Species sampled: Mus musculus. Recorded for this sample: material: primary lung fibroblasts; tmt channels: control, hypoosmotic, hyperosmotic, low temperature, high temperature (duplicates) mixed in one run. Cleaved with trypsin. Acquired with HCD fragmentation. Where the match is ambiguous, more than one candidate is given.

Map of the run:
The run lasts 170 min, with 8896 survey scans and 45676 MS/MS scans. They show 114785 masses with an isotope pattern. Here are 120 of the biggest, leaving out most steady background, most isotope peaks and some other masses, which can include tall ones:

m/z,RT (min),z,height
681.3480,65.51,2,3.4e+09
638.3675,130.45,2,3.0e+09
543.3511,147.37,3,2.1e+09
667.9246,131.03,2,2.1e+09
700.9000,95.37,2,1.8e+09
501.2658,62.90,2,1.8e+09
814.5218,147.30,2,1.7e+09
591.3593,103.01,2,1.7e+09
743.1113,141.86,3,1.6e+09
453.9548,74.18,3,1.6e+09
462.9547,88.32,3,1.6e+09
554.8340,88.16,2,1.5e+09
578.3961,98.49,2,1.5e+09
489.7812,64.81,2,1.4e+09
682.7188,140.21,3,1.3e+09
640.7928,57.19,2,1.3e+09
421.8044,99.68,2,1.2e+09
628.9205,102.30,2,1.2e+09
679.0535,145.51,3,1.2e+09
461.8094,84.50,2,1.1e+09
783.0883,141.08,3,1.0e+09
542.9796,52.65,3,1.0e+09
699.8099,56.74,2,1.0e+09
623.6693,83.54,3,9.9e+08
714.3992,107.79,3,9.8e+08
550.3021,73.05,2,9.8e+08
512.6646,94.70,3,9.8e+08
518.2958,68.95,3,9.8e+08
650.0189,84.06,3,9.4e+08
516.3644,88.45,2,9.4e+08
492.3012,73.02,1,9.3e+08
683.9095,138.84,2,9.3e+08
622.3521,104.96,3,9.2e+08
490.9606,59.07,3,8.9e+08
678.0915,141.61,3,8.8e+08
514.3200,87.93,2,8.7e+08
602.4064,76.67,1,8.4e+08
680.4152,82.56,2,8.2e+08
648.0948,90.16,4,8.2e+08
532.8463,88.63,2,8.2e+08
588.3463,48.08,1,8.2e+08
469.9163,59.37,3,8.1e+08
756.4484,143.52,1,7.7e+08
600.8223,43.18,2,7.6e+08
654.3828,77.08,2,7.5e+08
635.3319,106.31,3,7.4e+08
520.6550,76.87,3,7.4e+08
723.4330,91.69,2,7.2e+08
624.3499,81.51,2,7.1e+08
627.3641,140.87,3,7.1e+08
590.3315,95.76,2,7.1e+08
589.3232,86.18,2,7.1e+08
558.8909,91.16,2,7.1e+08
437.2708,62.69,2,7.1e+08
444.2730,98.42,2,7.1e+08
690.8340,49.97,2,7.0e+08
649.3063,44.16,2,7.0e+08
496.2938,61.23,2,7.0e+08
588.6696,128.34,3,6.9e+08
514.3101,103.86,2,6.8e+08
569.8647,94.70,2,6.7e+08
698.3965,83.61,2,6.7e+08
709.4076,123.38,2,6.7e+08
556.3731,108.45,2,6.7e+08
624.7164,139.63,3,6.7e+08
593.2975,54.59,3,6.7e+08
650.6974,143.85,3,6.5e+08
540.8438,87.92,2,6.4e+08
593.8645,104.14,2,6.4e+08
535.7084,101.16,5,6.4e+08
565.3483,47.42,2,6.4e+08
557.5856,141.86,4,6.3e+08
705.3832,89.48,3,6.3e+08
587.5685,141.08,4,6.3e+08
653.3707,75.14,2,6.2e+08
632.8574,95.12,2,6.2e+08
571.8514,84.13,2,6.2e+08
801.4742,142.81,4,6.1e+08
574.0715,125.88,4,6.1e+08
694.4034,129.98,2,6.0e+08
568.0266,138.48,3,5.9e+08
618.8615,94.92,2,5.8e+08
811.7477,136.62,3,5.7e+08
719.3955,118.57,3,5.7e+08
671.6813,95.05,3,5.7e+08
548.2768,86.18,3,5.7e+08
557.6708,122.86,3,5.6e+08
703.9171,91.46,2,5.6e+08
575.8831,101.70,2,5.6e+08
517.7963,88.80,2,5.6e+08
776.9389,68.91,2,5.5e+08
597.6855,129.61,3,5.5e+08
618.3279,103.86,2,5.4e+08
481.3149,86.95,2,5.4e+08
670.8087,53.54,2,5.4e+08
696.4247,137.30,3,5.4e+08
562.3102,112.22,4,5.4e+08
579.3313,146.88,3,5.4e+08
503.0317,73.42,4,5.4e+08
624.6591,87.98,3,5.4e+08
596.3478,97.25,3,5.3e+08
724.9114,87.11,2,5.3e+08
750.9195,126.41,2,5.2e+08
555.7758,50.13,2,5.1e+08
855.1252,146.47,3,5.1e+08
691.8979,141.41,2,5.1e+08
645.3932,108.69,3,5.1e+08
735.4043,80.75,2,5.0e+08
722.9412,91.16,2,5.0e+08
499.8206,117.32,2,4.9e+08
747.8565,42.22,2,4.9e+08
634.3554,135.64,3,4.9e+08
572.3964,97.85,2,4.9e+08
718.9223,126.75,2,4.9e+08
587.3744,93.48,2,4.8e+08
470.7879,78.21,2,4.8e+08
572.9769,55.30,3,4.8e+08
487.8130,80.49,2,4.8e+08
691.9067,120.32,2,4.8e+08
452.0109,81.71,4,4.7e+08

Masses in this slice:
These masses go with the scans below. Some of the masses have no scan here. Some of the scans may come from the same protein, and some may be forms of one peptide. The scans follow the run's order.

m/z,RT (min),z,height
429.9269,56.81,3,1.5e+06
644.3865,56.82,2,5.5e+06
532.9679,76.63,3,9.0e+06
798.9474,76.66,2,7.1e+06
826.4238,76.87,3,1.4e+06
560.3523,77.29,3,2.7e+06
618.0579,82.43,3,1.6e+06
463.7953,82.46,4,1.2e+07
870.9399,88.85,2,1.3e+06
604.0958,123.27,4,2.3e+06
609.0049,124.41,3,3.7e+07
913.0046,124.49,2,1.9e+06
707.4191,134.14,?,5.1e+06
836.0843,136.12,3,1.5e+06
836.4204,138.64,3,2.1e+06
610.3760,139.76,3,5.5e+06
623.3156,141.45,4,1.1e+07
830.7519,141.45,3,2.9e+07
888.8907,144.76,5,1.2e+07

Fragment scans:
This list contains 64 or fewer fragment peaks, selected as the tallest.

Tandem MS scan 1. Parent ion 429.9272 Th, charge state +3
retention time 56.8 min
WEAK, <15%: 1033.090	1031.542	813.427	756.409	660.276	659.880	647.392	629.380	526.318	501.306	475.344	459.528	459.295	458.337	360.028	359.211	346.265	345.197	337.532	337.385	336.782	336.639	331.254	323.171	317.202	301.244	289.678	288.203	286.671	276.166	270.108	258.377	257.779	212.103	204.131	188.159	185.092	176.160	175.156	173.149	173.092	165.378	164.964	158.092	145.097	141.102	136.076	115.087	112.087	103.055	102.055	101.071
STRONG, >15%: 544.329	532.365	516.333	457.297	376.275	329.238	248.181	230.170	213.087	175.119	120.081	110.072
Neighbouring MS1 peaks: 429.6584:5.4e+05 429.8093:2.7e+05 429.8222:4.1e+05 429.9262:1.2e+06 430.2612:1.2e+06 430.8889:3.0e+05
Matched peaks: 376.275 (y1 +K(tmt)), 475.344 (y2 +V), 532.365 (y3 +G), 647.392 (y4 +D), 329.238 (b1 +(tmt)-V), 457.297 (b2 +Q), 544.329 (b3 +S), 756.409 (b5 +PD), 813.427 (b6 +G), 629.380 (y4-H2O), 526.318 (b3-H2O), 301.244 (a1), 516.333 (a3), 185.092 (int. SP), 213.087 (int. PD), 270.108 (int. PDG), 101.071 (imm Q), 230.170 (intact tag)
Call: (tmt)-VQSPDGVK(tmt)
Assignment confidence: 0.99
Protein: Nuclear protein localization protein 4 homolog (Nploc4, P60670)

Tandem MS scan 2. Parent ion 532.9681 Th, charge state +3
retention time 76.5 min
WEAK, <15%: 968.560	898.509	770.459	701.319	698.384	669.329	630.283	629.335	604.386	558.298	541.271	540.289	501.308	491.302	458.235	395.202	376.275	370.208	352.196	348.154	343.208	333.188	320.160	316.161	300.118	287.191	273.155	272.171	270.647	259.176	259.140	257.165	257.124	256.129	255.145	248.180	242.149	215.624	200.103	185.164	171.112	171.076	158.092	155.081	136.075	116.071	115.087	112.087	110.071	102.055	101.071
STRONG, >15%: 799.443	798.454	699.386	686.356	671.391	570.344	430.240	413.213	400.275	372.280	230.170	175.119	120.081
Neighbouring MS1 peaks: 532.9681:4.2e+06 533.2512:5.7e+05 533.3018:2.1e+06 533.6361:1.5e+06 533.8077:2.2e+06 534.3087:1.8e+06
Matched peaks: 175.119 (y1 +R), 333.188 (y3 +GT), 430.240 (y4 +P), 215.624 (y4++), 558.298 (y5 +Q), 629.335 (y6 +A), 686.356 (y7 +G), 799.443 (y8 +L), 898.509 (y9 +V), 287.191 (b1 +(tmt)-G), 400.275 (b2 +I), 570.344 (b4 +P(ox)G), 699.386 (b5 +E), 798.454 (b6 +V), 968.560 (b8 +LG), 158.092 (y1-NH3), 259.140 (y2-NH3), 316.161 (y3-NH3), 413.213 (y4-NH3), 540.289 (y5-H2O), 541.271 (y5-NH3), 270.647 (y5-H2O++), 669.329 (y7-NH3), 372.280 (a2), 671.391 (a5), 770.459 (a6), 155.081 (int. PG), 171.076 (int. P(ox)G), 171.112 (int. LG), 200.103 (int. AQ), 242.149 (int. LGA), 256.129 (int. PGT), 257.124 (int. GAQ), 300.118 (int. P(ox)GE), 370.208 (int. LGAQ), 101.071 (imm Q), 102.055 (imm E), 112.087 (imm R-NH3), 230.170 (intact tag)
Call: (tmt)-GIP(ox)GEVLGAQPGTR
Assignment confidence: 0.75
Protein: Collagen alpha-2(IV) chain (Col4a2, P08122), if the peptide is right

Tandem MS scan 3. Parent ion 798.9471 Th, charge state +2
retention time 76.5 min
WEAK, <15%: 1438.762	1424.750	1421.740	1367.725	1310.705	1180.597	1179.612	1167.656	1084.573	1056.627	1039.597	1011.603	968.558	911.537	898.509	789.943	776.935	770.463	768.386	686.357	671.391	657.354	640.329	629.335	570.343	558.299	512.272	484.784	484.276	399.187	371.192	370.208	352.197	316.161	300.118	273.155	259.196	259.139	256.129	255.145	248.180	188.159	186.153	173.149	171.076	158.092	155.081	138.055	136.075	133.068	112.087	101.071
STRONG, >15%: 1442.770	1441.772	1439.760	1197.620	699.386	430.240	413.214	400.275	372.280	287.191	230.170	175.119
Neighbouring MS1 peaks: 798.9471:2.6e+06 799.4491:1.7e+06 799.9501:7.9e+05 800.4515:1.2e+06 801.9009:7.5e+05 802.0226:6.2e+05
Matched peaks: 175.119 (y1 +R), 430.240 (y4 +PGT), 558.299 (y5 +Q), 629.335 (y6 +A), 686.357 (y7 +G), 898.509 (y9 +VL), 1084.573 (y11 +GE), 1197.620 (y12 +P(ox)), 1310.705 (y13 +I), 287.191 (b1 +(tmt)-G), 400.275 (b2 +I), 570.343 (b4 +P(ox)G), 699.386 (b5 +E), 911.537 (b7 +VL), 968.558 (b8 +G), 1039.597 (b9 +A), 1167.656 (b10 +Q), 158.092 (y1-NH3), 259.139 (y2-NH3), 316.161 (y3-NH3), 413.214 (y4-NH3), 1179.612 (y12-H2O), 1180.597 (y12-NH3), 259.196 (a1), 372.280 (a2), 671.391 (a5), 1011.603 (a9), 789.943 (precursor-H2O++), 155.081 (int. PG), 171.076 (int. P(ox)G), 256.129 (int. PGT), 300.118 (int. P(ox)GE), 370.208 (int. LGAQ), 399.187 (int. P(ox)GEV), 512.272 (int. P(ox)GEVL), 101.071 (imm Q), 112.087 (imm R-NH3), 230.170 (intact tag)
Call: (tmt)-GIP(ox)GEVLGAQPGTR
Assignment confidence: 0.90
Protein: Collagen alpha-2(IV) chain (Col4a2, P08122)

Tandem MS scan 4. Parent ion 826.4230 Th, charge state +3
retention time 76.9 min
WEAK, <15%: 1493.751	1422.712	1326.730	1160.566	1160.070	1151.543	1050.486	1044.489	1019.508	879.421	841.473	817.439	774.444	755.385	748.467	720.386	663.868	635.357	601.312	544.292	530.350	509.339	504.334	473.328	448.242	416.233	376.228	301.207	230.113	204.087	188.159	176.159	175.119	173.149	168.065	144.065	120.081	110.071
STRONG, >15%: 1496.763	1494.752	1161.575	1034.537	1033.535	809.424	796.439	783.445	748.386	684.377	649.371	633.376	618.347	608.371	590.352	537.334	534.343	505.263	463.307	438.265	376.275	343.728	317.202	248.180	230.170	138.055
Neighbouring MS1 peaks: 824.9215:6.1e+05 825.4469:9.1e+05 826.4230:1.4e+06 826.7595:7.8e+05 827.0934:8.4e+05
Matched peaks: 376.275 (y1 +K(tmt)), 473.328 (y2 +P), 530.350 (y3 +G), 343.728 (y4++ +R), 635.357 (y11++), 1326.730 (y12 +G), 663.868 (y12++), 416.233 (b2 +(tmt)-GE), 544.292 (b3 +Q), 601.312 (b4 +G), 748.386 (b5 +F), 879.421 (b6 +M), 1050.486 (b8 +GN), 1151.543 (b9 +T), 841.473 (y6-NH3), 720.386 (a5), 120.081 (imm F), 230.170 (intact tag)
Call: (tmt)-GEQGFMGNTGPSGAVGDRGPK(tmt)
Assignment confidence: 0.99
Protein: Collagen alpha-2(IV) chain (Col4a2, P08122)
Probable co-eluting peptide: (tmt)-SMGLPTSDEQK(tmt)/2 at m/z 825.94, with 448.242 (b2), 504.334 (y2), 505.263 (b3), 618.347 (b4), 633.376 (y3), 1033.535 (y7)

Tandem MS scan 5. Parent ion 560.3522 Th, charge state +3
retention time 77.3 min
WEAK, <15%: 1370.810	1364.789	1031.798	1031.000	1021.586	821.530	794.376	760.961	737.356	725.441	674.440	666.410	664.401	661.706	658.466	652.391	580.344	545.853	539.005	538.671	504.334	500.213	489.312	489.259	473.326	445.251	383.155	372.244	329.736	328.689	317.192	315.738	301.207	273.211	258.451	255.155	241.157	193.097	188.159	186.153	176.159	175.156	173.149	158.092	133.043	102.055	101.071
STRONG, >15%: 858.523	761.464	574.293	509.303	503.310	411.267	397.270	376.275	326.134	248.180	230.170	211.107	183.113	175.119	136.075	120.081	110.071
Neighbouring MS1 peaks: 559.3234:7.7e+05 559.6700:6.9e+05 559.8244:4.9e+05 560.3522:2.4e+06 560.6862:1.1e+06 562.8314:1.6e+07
Matched peaks: 376.275 (y1 +K(tmt)), 504.334 (y2 +Q), 674.440 (y4 +LG), 761.464 (y5 +S), 858.523 (y6 +P), 1021.586 (y7 +Y), 301.207 (b1 +(tmt)-A), 658.466 (b2 +K(tmt)), 329.736 (b2++), 821.530 (b3 +Y), 411.267 (b3++), 503.310 (b5++ +PS), 652.391 (b8++ +LGQ), 273.211 (a1), 101.071 (imm Q), 136.075 (imm Y), 230.170 (intact tag)
Call: (tmt)-AK(tmt)YPSLGQK(tmt)
Assignment confidence: 0.99
Protein: Alpha-endosulfine (Ensa, P60840)

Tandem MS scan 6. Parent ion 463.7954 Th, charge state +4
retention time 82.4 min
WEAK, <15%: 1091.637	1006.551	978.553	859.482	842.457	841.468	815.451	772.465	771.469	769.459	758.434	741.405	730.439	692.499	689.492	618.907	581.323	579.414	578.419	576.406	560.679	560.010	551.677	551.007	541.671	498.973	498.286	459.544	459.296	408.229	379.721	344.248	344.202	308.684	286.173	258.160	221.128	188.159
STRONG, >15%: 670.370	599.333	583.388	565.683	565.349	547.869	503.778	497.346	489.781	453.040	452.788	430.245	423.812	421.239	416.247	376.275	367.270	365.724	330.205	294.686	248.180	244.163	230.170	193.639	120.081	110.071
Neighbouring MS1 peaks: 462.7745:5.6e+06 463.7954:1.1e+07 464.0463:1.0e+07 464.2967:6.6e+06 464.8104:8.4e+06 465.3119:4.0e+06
Matched peaks: 376.275 (y1 +K(tmt)), 367.270 (y2++ +K(tmt)), 423.812 (y3++ +L), 497.346 (y4++ +F), 547.869 (y5++ +T), 583.388 (y6++ +A), 618.907 (y7++ +A), 193.639 (b1++ +(tmt)-R), 258.160 (b2++ +E), 308.684 (b3++ +T), 344.202 (b4++ +A), 758.434 (b5 +A), 379.721 (b5++), 859.482 (b6 +T), 430.245 (b6++), 1006.551 (b7 +F), 503.778 (b7++), 498.286 (b2-NH3), 599.333 (b3-NH3), 670.370 (b4-NH3), 741.405 (b5-NH3), 841.468 (b6-H2O), 842.457 (b6-NH3), 421.239 (b6-H2O++), 730.439 (b9-NH3++), 978.553 (a7), 459.296 (precursor-H2O++++), 120.081 (imm F), 230.170 (intact tag), 459.544 (precursor-H2O++++ isotope)
Call: (tmt)-RETAATFLK(tmt)K(tmt)
Assignment confidence: 0.99
Protein: Nuclear protein localization protein 4 homolog (Nploc4, P60670)

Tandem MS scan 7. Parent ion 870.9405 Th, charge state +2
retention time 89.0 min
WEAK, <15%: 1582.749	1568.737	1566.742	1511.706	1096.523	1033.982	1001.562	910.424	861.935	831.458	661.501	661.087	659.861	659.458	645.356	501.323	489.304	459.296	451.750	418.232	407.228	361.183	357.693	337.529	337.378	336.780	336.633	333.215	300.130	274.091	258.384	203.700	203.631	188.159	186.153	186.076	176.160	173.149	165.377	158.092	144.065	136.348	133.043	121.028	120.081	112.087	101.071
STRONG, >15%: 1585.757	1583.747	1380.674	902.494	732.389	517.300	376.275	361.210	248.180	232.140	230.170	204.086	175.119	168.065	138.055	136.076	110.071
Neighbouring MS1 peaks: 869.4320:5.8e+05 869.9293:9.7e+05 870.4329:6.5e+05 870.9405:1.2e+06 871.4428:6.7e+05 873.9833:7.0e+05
Matched peaks: 175.119 (y1 +R), 361.183 (y3 +AD), 910.424 (y8), 1096.523 (y10 +SV), 1380.674 (y13 +GVQ), 361.210 (b1 +(tmt)-M), 418.232 (b2 +G), 517.300 (b3 +V), 645.356 (b4 +Q), 732.389 (b5 +S), 831.458 (b6 +V), 902.494 (b7 +A), 1001.562 (b8 +V), 158.092 (y1-NH3), 333.215 (a1), 489.304 (a3), 861.935 (precursor-H2O++), 101.071 (imm Q), 112.087 (imm R-NH3), 136.076 (imm Y), 230.170 (intact tag)
Call: (tmt)-MGVQSVAVYSEADR
Assignment confidence: 0.99
Protein: Methylcrotonoyl-CoA carboxylase subunit alpha, mitochondrial (Mccc1, Q99MR8)

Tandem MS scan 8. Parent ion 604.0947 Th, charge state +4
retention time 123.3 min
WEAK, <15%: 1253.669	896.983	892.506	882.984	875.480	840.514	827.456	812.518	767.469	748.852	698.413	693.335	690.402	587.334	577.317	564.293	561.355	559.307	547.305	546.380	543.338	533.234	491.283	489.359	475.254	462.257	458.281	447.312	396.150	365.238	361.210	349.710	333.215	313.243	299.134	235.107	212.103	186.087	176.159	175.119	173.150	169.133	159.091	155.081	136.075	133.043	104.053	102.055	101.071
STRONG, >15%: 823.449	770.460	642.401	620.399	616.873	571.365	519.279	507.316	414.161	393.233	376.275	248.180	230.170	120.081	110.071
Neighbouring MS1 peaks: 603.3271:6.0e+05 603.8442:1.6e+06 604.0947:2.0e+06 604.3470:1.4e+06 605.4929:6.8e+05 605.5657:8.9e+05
Matched peaks: 376.275 (y1 +K(tmt)), 507.316 (y2 +M), 620.399 (y3 +L), 767.469 (y4 +F), 393.233 (b1 +(tmt)-Y), 577.317 (b3 +PS), 690.402 (b4 +L), 875.480 (b6 +GQ), 616.873 (b7++ +K(tmt)), 823.449 (b12++), 896.983 (b13++ +F), 559.307 (b3-H2O), 365.238 (a1), 155.081 (int. PG), 186.087 (int. GQ), 212.103 (int. PGG), 299.134 (int. PGGS), 414.161 (int. PGGSD), 840.514 (int. PSLGQK(tmt)), 101.071 (imm Q), 104.053 (imm M), 120.081 (imm F), 136.075 (imm Y), 230.170 (intact tag)
Call: (tmt)-YPSLGQK(tmt)PGGSDFLMK(tmt) at M+1
Assignment confidence: 0.99
Protein: Alpha-endosulfine (Ensa, P60840)

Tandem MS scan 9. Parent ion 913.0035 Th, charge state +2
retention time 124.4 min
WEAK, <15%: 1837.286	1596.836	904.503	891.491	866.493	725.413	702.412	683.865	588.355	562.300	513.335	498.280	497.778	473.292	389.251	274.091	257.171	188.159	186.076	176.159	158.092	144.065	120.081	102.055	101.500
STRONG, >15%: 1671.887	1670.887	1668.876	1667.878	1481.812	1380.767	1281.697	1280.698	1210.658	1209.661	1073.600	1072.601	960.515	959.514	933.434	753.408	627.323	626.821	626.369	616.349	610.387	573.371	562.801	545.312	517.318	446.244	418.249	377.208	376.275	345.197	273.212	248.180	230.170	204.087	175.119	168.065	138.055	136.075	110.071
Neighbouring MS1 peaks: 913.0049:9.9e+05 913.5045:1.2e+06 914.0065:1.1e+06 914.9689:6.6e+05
Matched peaks: 175.119 (y1 +R), 389.251 (y3 +TL), 573.371 (y5 +LA), 702.412 (y6 +E), 959.514 (y8 +QE), 1072.601 (y9 +I), 1209.661 (y10 +H), 1280.698 (y11 +A), 345.197 (b1 +(tmt)-D), 446.244 (b2 +T), 545.312 (b3 +V), 616.349 (b4 +A), 753.408 (b5 +H), 866.493 (b6 +I), 497.778 (b7++ +Q), 562.300 (b8++ +E), 626.821 (b9++ +E), 158.092 (y1-NH3), 418.249 (a2), 517.318 (a3), 588.355 (a4), 725.413 (a5), 102.055 (imm E), 110.071 (imm H), 230.170 (intact tag), 498.280 (b7++ isotope), 562.801 (b8++ isotope), 960.515 (y8 isotope)
Call: (tmt)-DTVAHIQEELATLR
Assignment confidence: 0.99
Protein: SUN domain-containing protein 2 (Sun2, Q8BJS4)

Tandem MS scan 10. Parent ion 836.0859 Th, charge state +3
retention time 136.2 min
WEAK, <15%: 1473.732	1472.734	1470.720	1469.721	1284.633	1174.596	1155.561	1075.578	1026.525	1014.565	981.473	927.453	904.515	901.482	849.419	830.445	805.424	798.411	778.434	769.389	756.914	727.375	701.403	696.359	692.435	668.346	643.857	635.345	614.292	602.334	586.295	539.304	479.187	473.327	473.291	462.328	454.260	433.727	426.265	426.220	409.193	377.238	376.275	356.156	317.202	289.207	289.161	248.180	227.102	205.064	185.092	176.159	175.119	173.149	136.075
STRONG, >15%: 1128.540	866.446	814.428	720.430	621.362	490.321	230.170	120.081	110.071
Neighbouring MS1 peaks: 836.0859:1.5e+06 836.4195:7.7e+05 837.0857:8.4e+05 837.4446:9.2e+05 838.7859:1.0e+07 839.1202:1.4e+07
Matched peaks: 175.119 (y1 +R), 289.161 (y2 +N), 426.220 (y3 +H), 539.304 (y4 +I), 668.346 (y5 +E), 769.389 (y6 +T), 866.446 (y7 +P), 433.727 (y7++), 981.473 (y8 +D), 1128.540 (y9 +F), 1284.633 (y11 +GV), 377.238 (b1 +(tmt)-F), 490.321 (b2 +I), 621.362 (b3 +M), 720.430 (b4 +V), 904.515 (b6 +PS), 1075.578 (b8 +GN), 409.193 (y3-NH3), 849.419 (y7-NH3), 462.328 (a2), 692.435 (a4), 185.092 (int. PS), 205.064 (int. M(ox)G), 356.156 (int. PSGN), 110.071 (imm H), 120.081 (imm F), 230.170 (intact tag)
Call: (tmt)-FIMVPSGNM(ox)GVFDPTEIHNR
Assignment confidence: 0.99
Protein: Protein cornichon homolog 4 (Cnih4, Q9CX13)

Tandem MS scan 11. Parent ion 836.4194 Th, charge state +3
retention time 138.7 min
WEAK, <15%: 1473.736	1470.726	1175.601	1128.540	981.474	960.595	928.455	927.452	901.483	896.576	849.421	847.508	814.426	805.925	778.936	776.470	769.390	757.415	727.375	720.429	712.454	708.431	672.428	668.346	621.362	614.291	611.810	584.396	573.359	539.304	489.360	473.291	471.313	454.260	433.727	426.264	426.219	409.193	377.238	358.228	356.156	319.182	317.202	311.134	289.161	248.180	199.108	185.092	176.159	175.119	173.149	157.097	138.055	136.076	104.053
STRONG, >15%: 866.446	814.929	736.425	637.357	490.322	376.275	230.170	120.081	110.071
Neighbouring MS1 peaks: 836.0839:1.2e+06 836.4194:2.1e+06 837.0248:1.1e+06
Matched peaks: 175.119 (y1 +R), 289.161 (y2 +N), 426.219 (y3 +H), 539.304 (y4 +I), 668.346 (y5 +E), 769.390 (y6 +T), 866.446 (y7 +P), 433.727 (y7++), 981.474 (y8 +D), 1128.540 (y9 +F), 377.238 (b1 +(tmt)-F), 490.322 (b2 +I), 637.357 (b3 +M(ox)), 736.425 (b4 +V), 409.193 (y3-NH3), 849.421 (y7-NH3), 573.359 (b3-CH4SO), 672.428 (b4-CH4SO), 708.431 (a4), 356.156 (int. PSGN), 104.053 (imm M), 110.071 (imm H), 120.081 (imm F), 230.170 (intact tag)
Call: (tmt)-FIM(ox)VPSGNMGVFDPTEIHNR at M+1
Assignment confidence: 0.98
Protein: Protein cornichon homolog 4 (Cnih4, Q9CX13)

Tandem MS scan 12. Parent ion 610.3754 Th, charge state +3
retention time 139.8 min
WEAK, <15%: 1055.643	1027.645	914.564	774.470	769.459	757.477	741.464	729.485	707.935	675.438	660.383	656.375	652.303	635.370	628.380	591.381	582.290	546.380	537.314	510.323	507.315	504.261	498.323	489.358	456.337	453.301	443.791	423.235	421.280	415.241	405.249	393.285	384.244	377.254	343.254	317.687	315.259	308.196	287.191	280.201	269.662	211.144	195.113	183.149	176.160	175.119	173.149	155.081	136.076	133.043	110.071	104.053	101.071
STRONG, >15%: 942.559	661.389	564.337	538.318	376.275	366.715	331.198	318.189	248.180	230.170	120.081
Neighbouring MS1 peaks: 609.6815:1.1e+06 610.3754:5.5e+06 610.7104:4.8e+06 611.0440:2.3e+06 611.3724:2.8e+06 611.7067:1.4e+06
Matched peaks: 376.275 (y1 +K(tmt)), 507.315 (y2 +M), 564.337 (y3 +G), 661.389 (y4 +P), 331.198 (y4++), 774.470 (y5 +L), 287.191 (b1 +(tmt)-G), 384.244 (b2 +P), 538.318 (b4 +PG), 635.370 (b5 +P), 942.559 (b8 +PPL), 1055.643 (b9 +I), 453.301 (a3), 510.323 (a4), 914.564 (a8), 1027.645 (a9), 155.081 (int. PG), 183.149 (int. PL-CO), 195.113 (int. PP), 211.144 (int. PL), 308.196 (int. PPL), 405.249 (int. PPPL), 421.280 (int. PPLI), 591.381 (int. PLILPG), 104.053 (imm M), 230.170 (intact tag)
Call: (tmt)-GPPGPPPLILPGMK(tmt)
Assignment confidence: 0.99
Protein: Collagen alpha-2(IV) chain (Col4a2, P08122)

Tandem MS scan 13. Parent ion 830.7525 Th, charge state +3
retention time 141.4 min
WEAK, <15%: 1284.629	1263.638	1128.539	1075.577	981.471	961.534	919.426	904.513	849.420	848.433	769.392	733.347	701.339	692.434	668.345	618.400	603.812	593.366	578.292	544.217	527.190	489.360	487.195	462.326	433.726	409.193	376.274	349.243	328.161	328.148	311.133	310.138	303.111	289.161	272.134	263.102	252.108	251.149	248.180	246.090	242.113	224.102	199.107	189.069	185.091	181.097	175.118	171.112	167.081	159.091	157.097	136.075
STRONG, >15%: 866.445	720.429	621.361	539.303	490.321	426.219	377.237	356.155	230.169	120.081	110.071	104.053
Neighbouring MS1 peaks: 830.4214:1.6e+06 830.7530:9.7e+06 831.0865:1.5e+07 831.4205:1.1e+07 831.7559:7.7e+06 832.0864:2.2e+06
Compared with scan 10, the neutral mass is about 16.00 Da lighter. The peaks in common include that scan's y4, y5, y6, y7, y7++, y8, y9 and y11.
Matched peaks: 175.118 (y1 +R), 289.161 (y2 +N), 426.219 (y3 +H), 539.303 (y4 +I), 668.345 (y5 +E), 769.392 (y6 +T), 866.445 (y7 +P), 433.726 (y7++), 981.471 (y8 +D), 1128.539 (y9 +F), 1284.629 (y11 +GV), 377.237 (b1 +(tmt)-F), 490.321 (b2 +I), 621.361 (b3 +M), 720.429 (b4 +V), 904.513 (b6 +PS), 961.534 (b7 +G), 1075.577 (b8 +N), 1263.638 (b10 +MG), 272.134 (y2-NH3), 409.193 (y3-NH3), 848.433 (y7-H2O), 849.420 (y7-NH3), 349.243 (a1), 462.326 (a2), 593.366 (a3), 692.434 (a4), 157.097 (int. GV), 167.081 (int. PS-H2O), 171.112 (int. PT-CO), 181.097 (int. PT-H2O), 185.091 (int. PS), 189.069 (int. MG), 199.107 (int. PT), 224.102 (int. PSG-H2O), 242.113 (int. PSG), 246.090 (int. NM), 251.149 (int. IH), 252.108 (int. HN), 263.102 (int. FD), 303.111 (int. GNM), 310.138 (int. PTE-H2O), 328.148 (int. PTE), 356.155 (int. PSGN), 487.195 (int. PSGNM), 544.217 (int. PSGNMG), 578.292 (int. PTEIH), 104.053 (imm M), 110.071 (imm H), 120.081 (imm F), 230.169 (intact tag)
Call: (tmt)-FIMVPSGNMGVFDPTEIHNR
Assignment confidence: 0.99
Protein: Protein cornichon homolog 4 (Cnih4, Q9CX13)

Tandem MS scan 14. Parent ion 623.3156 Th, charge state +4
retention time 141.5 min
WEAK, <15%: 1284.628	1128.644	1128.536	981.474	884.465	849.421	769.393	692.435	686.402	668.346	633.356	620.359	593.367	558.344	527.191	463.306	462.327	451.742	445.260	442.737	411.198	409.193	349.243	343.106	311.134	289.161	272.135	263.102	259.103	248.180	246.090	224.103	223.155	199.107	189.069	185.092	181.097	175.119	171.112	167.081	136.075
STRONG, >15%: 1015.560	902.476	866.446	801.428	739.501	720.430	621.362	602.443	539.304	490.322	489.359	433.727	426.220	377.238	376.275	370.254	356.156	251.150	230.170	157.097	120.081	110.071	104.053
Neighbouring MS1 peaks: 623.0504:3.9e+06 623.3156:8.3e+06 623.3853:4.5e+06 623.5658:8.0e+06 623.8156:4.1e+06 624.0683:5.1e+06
The same neutral mass as scan 13, in a different charge state and at about the same time. The peaks in common include that scan's y4, y5, y6, y7, y7++, y8, y9 and y11.
Matched peaks: 175.119 (y1 +R), 289.161 (y2 +N), 426.220 (y3 +H), 539.304 (y4 +I), 668.346 (y5 +E), 769.393 (y6 +T), 866.446 (y7 +P), 433.727 (y7++), 981.474 (y8 +D), 1128.536 (y9 +F), 1284.628 (y11 +GV), 377.238 (b1 +(tmt)-F), 490.322 (b2 +I), 621.362 (b3 +M), 720.430 (b4 +V), 272.135 (y2-NH3), 409.193 (y3-NH3), 849.421 (y7-NH3), 349.243 (a1), 462.327 (a2), 593.367 (a3), 692.435 (a4), 157.097 (int. GV), 167.081 (int. PS-H2O), 171.112 (int. PT-CO), 181.097 (int. PT-H2O), 185.092 (int. PS), 189.069 (int. MG), 199.107 (int. PT), 223.155 (int. IH-CO), 246.090 (int. NM), 251.150 (int. IH), 259.103 (int. SGN), 263.102 (int. FD), 356.156 (int. PSGN), 104.053 (imm M), 110.071 (imm H), 120.081 (imm F), 230.170 (intact tag)
Call: (tmt)-FIMVPSGNMGVFDPTEIHNR
Assignment confidence: 0.99
Protein: Protein cornichon homolog 4 (Cnih4, Q9CX13)
Probable co-eluting peptide: (tmt)-SQLQDTLIHLIK(tmt)/3 at m/z 623.05, with 376.275 (y1), 445.260 (b2), 489.359 (y2), 558.344 (b3), 602.443 (y3), 686.402 (b4), 739.501 (y4), 801.428 (b5), 902.476 (b6), 1015.560 (b7), 1128.644 (b8)

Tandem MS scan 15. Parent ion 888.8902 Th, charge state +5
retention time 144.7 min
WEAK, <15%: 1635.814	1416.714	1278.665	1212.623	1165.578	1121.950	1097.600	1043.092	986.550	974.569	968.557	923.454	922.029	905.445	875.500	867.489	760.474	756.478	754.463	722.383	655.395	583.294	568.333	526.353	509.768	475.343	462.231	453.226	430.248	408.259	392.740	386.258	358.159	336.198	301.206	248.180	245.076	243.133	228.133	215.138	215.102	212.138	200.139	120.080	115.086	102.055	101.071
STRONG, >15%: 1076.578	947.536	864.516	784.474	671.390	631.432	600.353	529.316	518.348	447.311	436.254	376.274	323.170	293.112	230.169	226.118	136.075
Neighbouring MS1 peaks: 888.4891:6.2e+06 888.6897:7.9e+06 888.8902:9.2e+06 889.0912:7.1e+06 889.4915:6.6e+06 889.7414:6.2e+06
Matched peaks: 376.274 (y1 +K(tmt)), 447.311 (y2 +A), 518.348 (y3 +A), 631.432 (y4 +I), 760.474 (y5 +E), 875.500 (y6 +D), 974.569 (y7 +V), 864.516 (y12++), 922.029 (y13++ +D), 986.550 (y14++ +E), 1043.092 (y15++ +L), 301.206 (b1 +(tmt)-A), 430.248 (b2 +E), 529.316 (b3 +V), 600.353 (b4 +A), 671.390 (b5 +A), 784.474 (b6 +I), 947.536 (b7 +Y), 1076.578 (b8 +E), 756.478 (a6), 215.102 (int. VD), 215.138 (int. LE-CO), 226.118 (int. PQ), 243.133 (int. LE), 245.076 (int. ED), 293.112 (int. YE), 323.170 (int. PPQ), 358.159 (int. LED), 436.254 (int. PPQI), 526.353 (int. PK(tmt)A), 655.395 (int. PK(tmt)AE), 754.463 (int. PK(tmt)AEV), 101.071 (imm Q), 102.055 (imm E), 136.075 (imm Y), 230.169 (intact tag)
Call: (tmt)-AEVAAIYEPPQIGTQNSLELLEDPK(tmt)AEVVDEIAAK(tmt) at M+2
Assignment confidence: 0.90
Protein: Nuclear protein localization protein 4 homolog (Nploc4, P60670)

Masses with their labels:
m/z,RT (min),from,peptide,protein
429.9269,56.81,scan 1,(tmt)-VQSPDGVK(tmt),Nploc4
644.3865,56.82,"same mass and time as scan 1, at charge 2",(tmt)-VQSPDGVK(tmt),Nploc4
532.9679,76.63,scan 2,(tmt)-GIP(ox)GEVLGAQPGTR (uncertain),"Col4a2, if the peptide is right"
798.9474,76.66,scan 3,(tmt)-GIP(ox)GEVLGAQPGTR,Col4a2
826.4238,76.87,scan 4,(tmt)-GEQGFMGNTGPSGAVGDRGPK(tmt),Col4a2
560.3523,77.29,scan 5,(tmt)-AK(tmt)YPSLGQK(tmt),Ensa
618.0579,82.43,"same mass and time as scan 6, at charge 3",(tmt)-RETAATFLK(tmt)K(tmt),Nploc4
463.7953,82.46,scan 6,(tmt)-RETAATFLK(tmt)K(tmt),Nploc4
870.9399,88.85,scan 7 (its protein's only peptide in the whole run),(tmt)-MGVQSVAVYSEADR,Mccc1 (rests on one peptide)
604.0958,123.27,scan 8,(tmt)-YPSLGQK(tmt)PGGSDFLMK(tmt) at M+1,Ensa
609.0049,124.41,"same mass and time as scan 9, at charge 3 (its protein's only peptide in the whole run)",(tmt)-DTVAHIQEELATLR,Sun2 (rests on one peptide)
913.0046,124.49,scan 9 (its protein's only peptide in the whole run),(tmt)-DTVAHIQEELATLR,Sun2 (rests on one peptide)
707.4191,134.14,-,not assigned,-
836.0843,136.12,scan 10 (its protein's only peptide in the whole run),(tmt)-FIMVPSGNM(ox)GVFDPTEIHNR,Cnih4 (rests on one peptide)
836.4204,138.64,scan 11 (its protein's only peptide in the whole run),(tmt)-FIM(ox)VPSGNMGVFDPTEIHNR at M+1,Cnih4 (rests on one peptide)
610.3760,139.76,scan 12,(tmt)-GPPGPPPLILPGMK(tmt),Col4a2
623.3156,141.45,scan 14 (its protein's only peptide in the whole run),(tmt)-FIMVPSGNMGVFDPTEIHNR,Cnih4 (rests on one peptide)
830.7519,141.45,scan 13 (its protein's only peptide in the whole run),(tmt)-FIMVPSGNMGVFDPTEIHNR,Cnih4 (rests on one peptide)
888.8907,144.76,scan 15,(tmt)-AEVAAIYEPPQIGTQNSLELLEDPK(tmt)AEVVDEIAAK(tmt) at M+2,Nploc4

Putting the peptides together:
- Scans 1, 6 and 15: 3 peptides of Nuclear protein localization protein 4 homolog (Nploc4, P60670). These scans cover residues 9-16, 23-32 and 268-302 of its 608 residues.
- Scans 3, 4 and 12: 3 peptides of Collagen alpha-2(IV) chain (Col4a2, P08122). These scans cover residues 766-779, 969-982 and 1345-1365 of its 1707 residues. Scan 2 may belong here too.
- Scans 5 and 8: 2 peptides of Alpha-endosulfine (Ensa, P60840). These scans cover residues 39-56 of its 121 residues.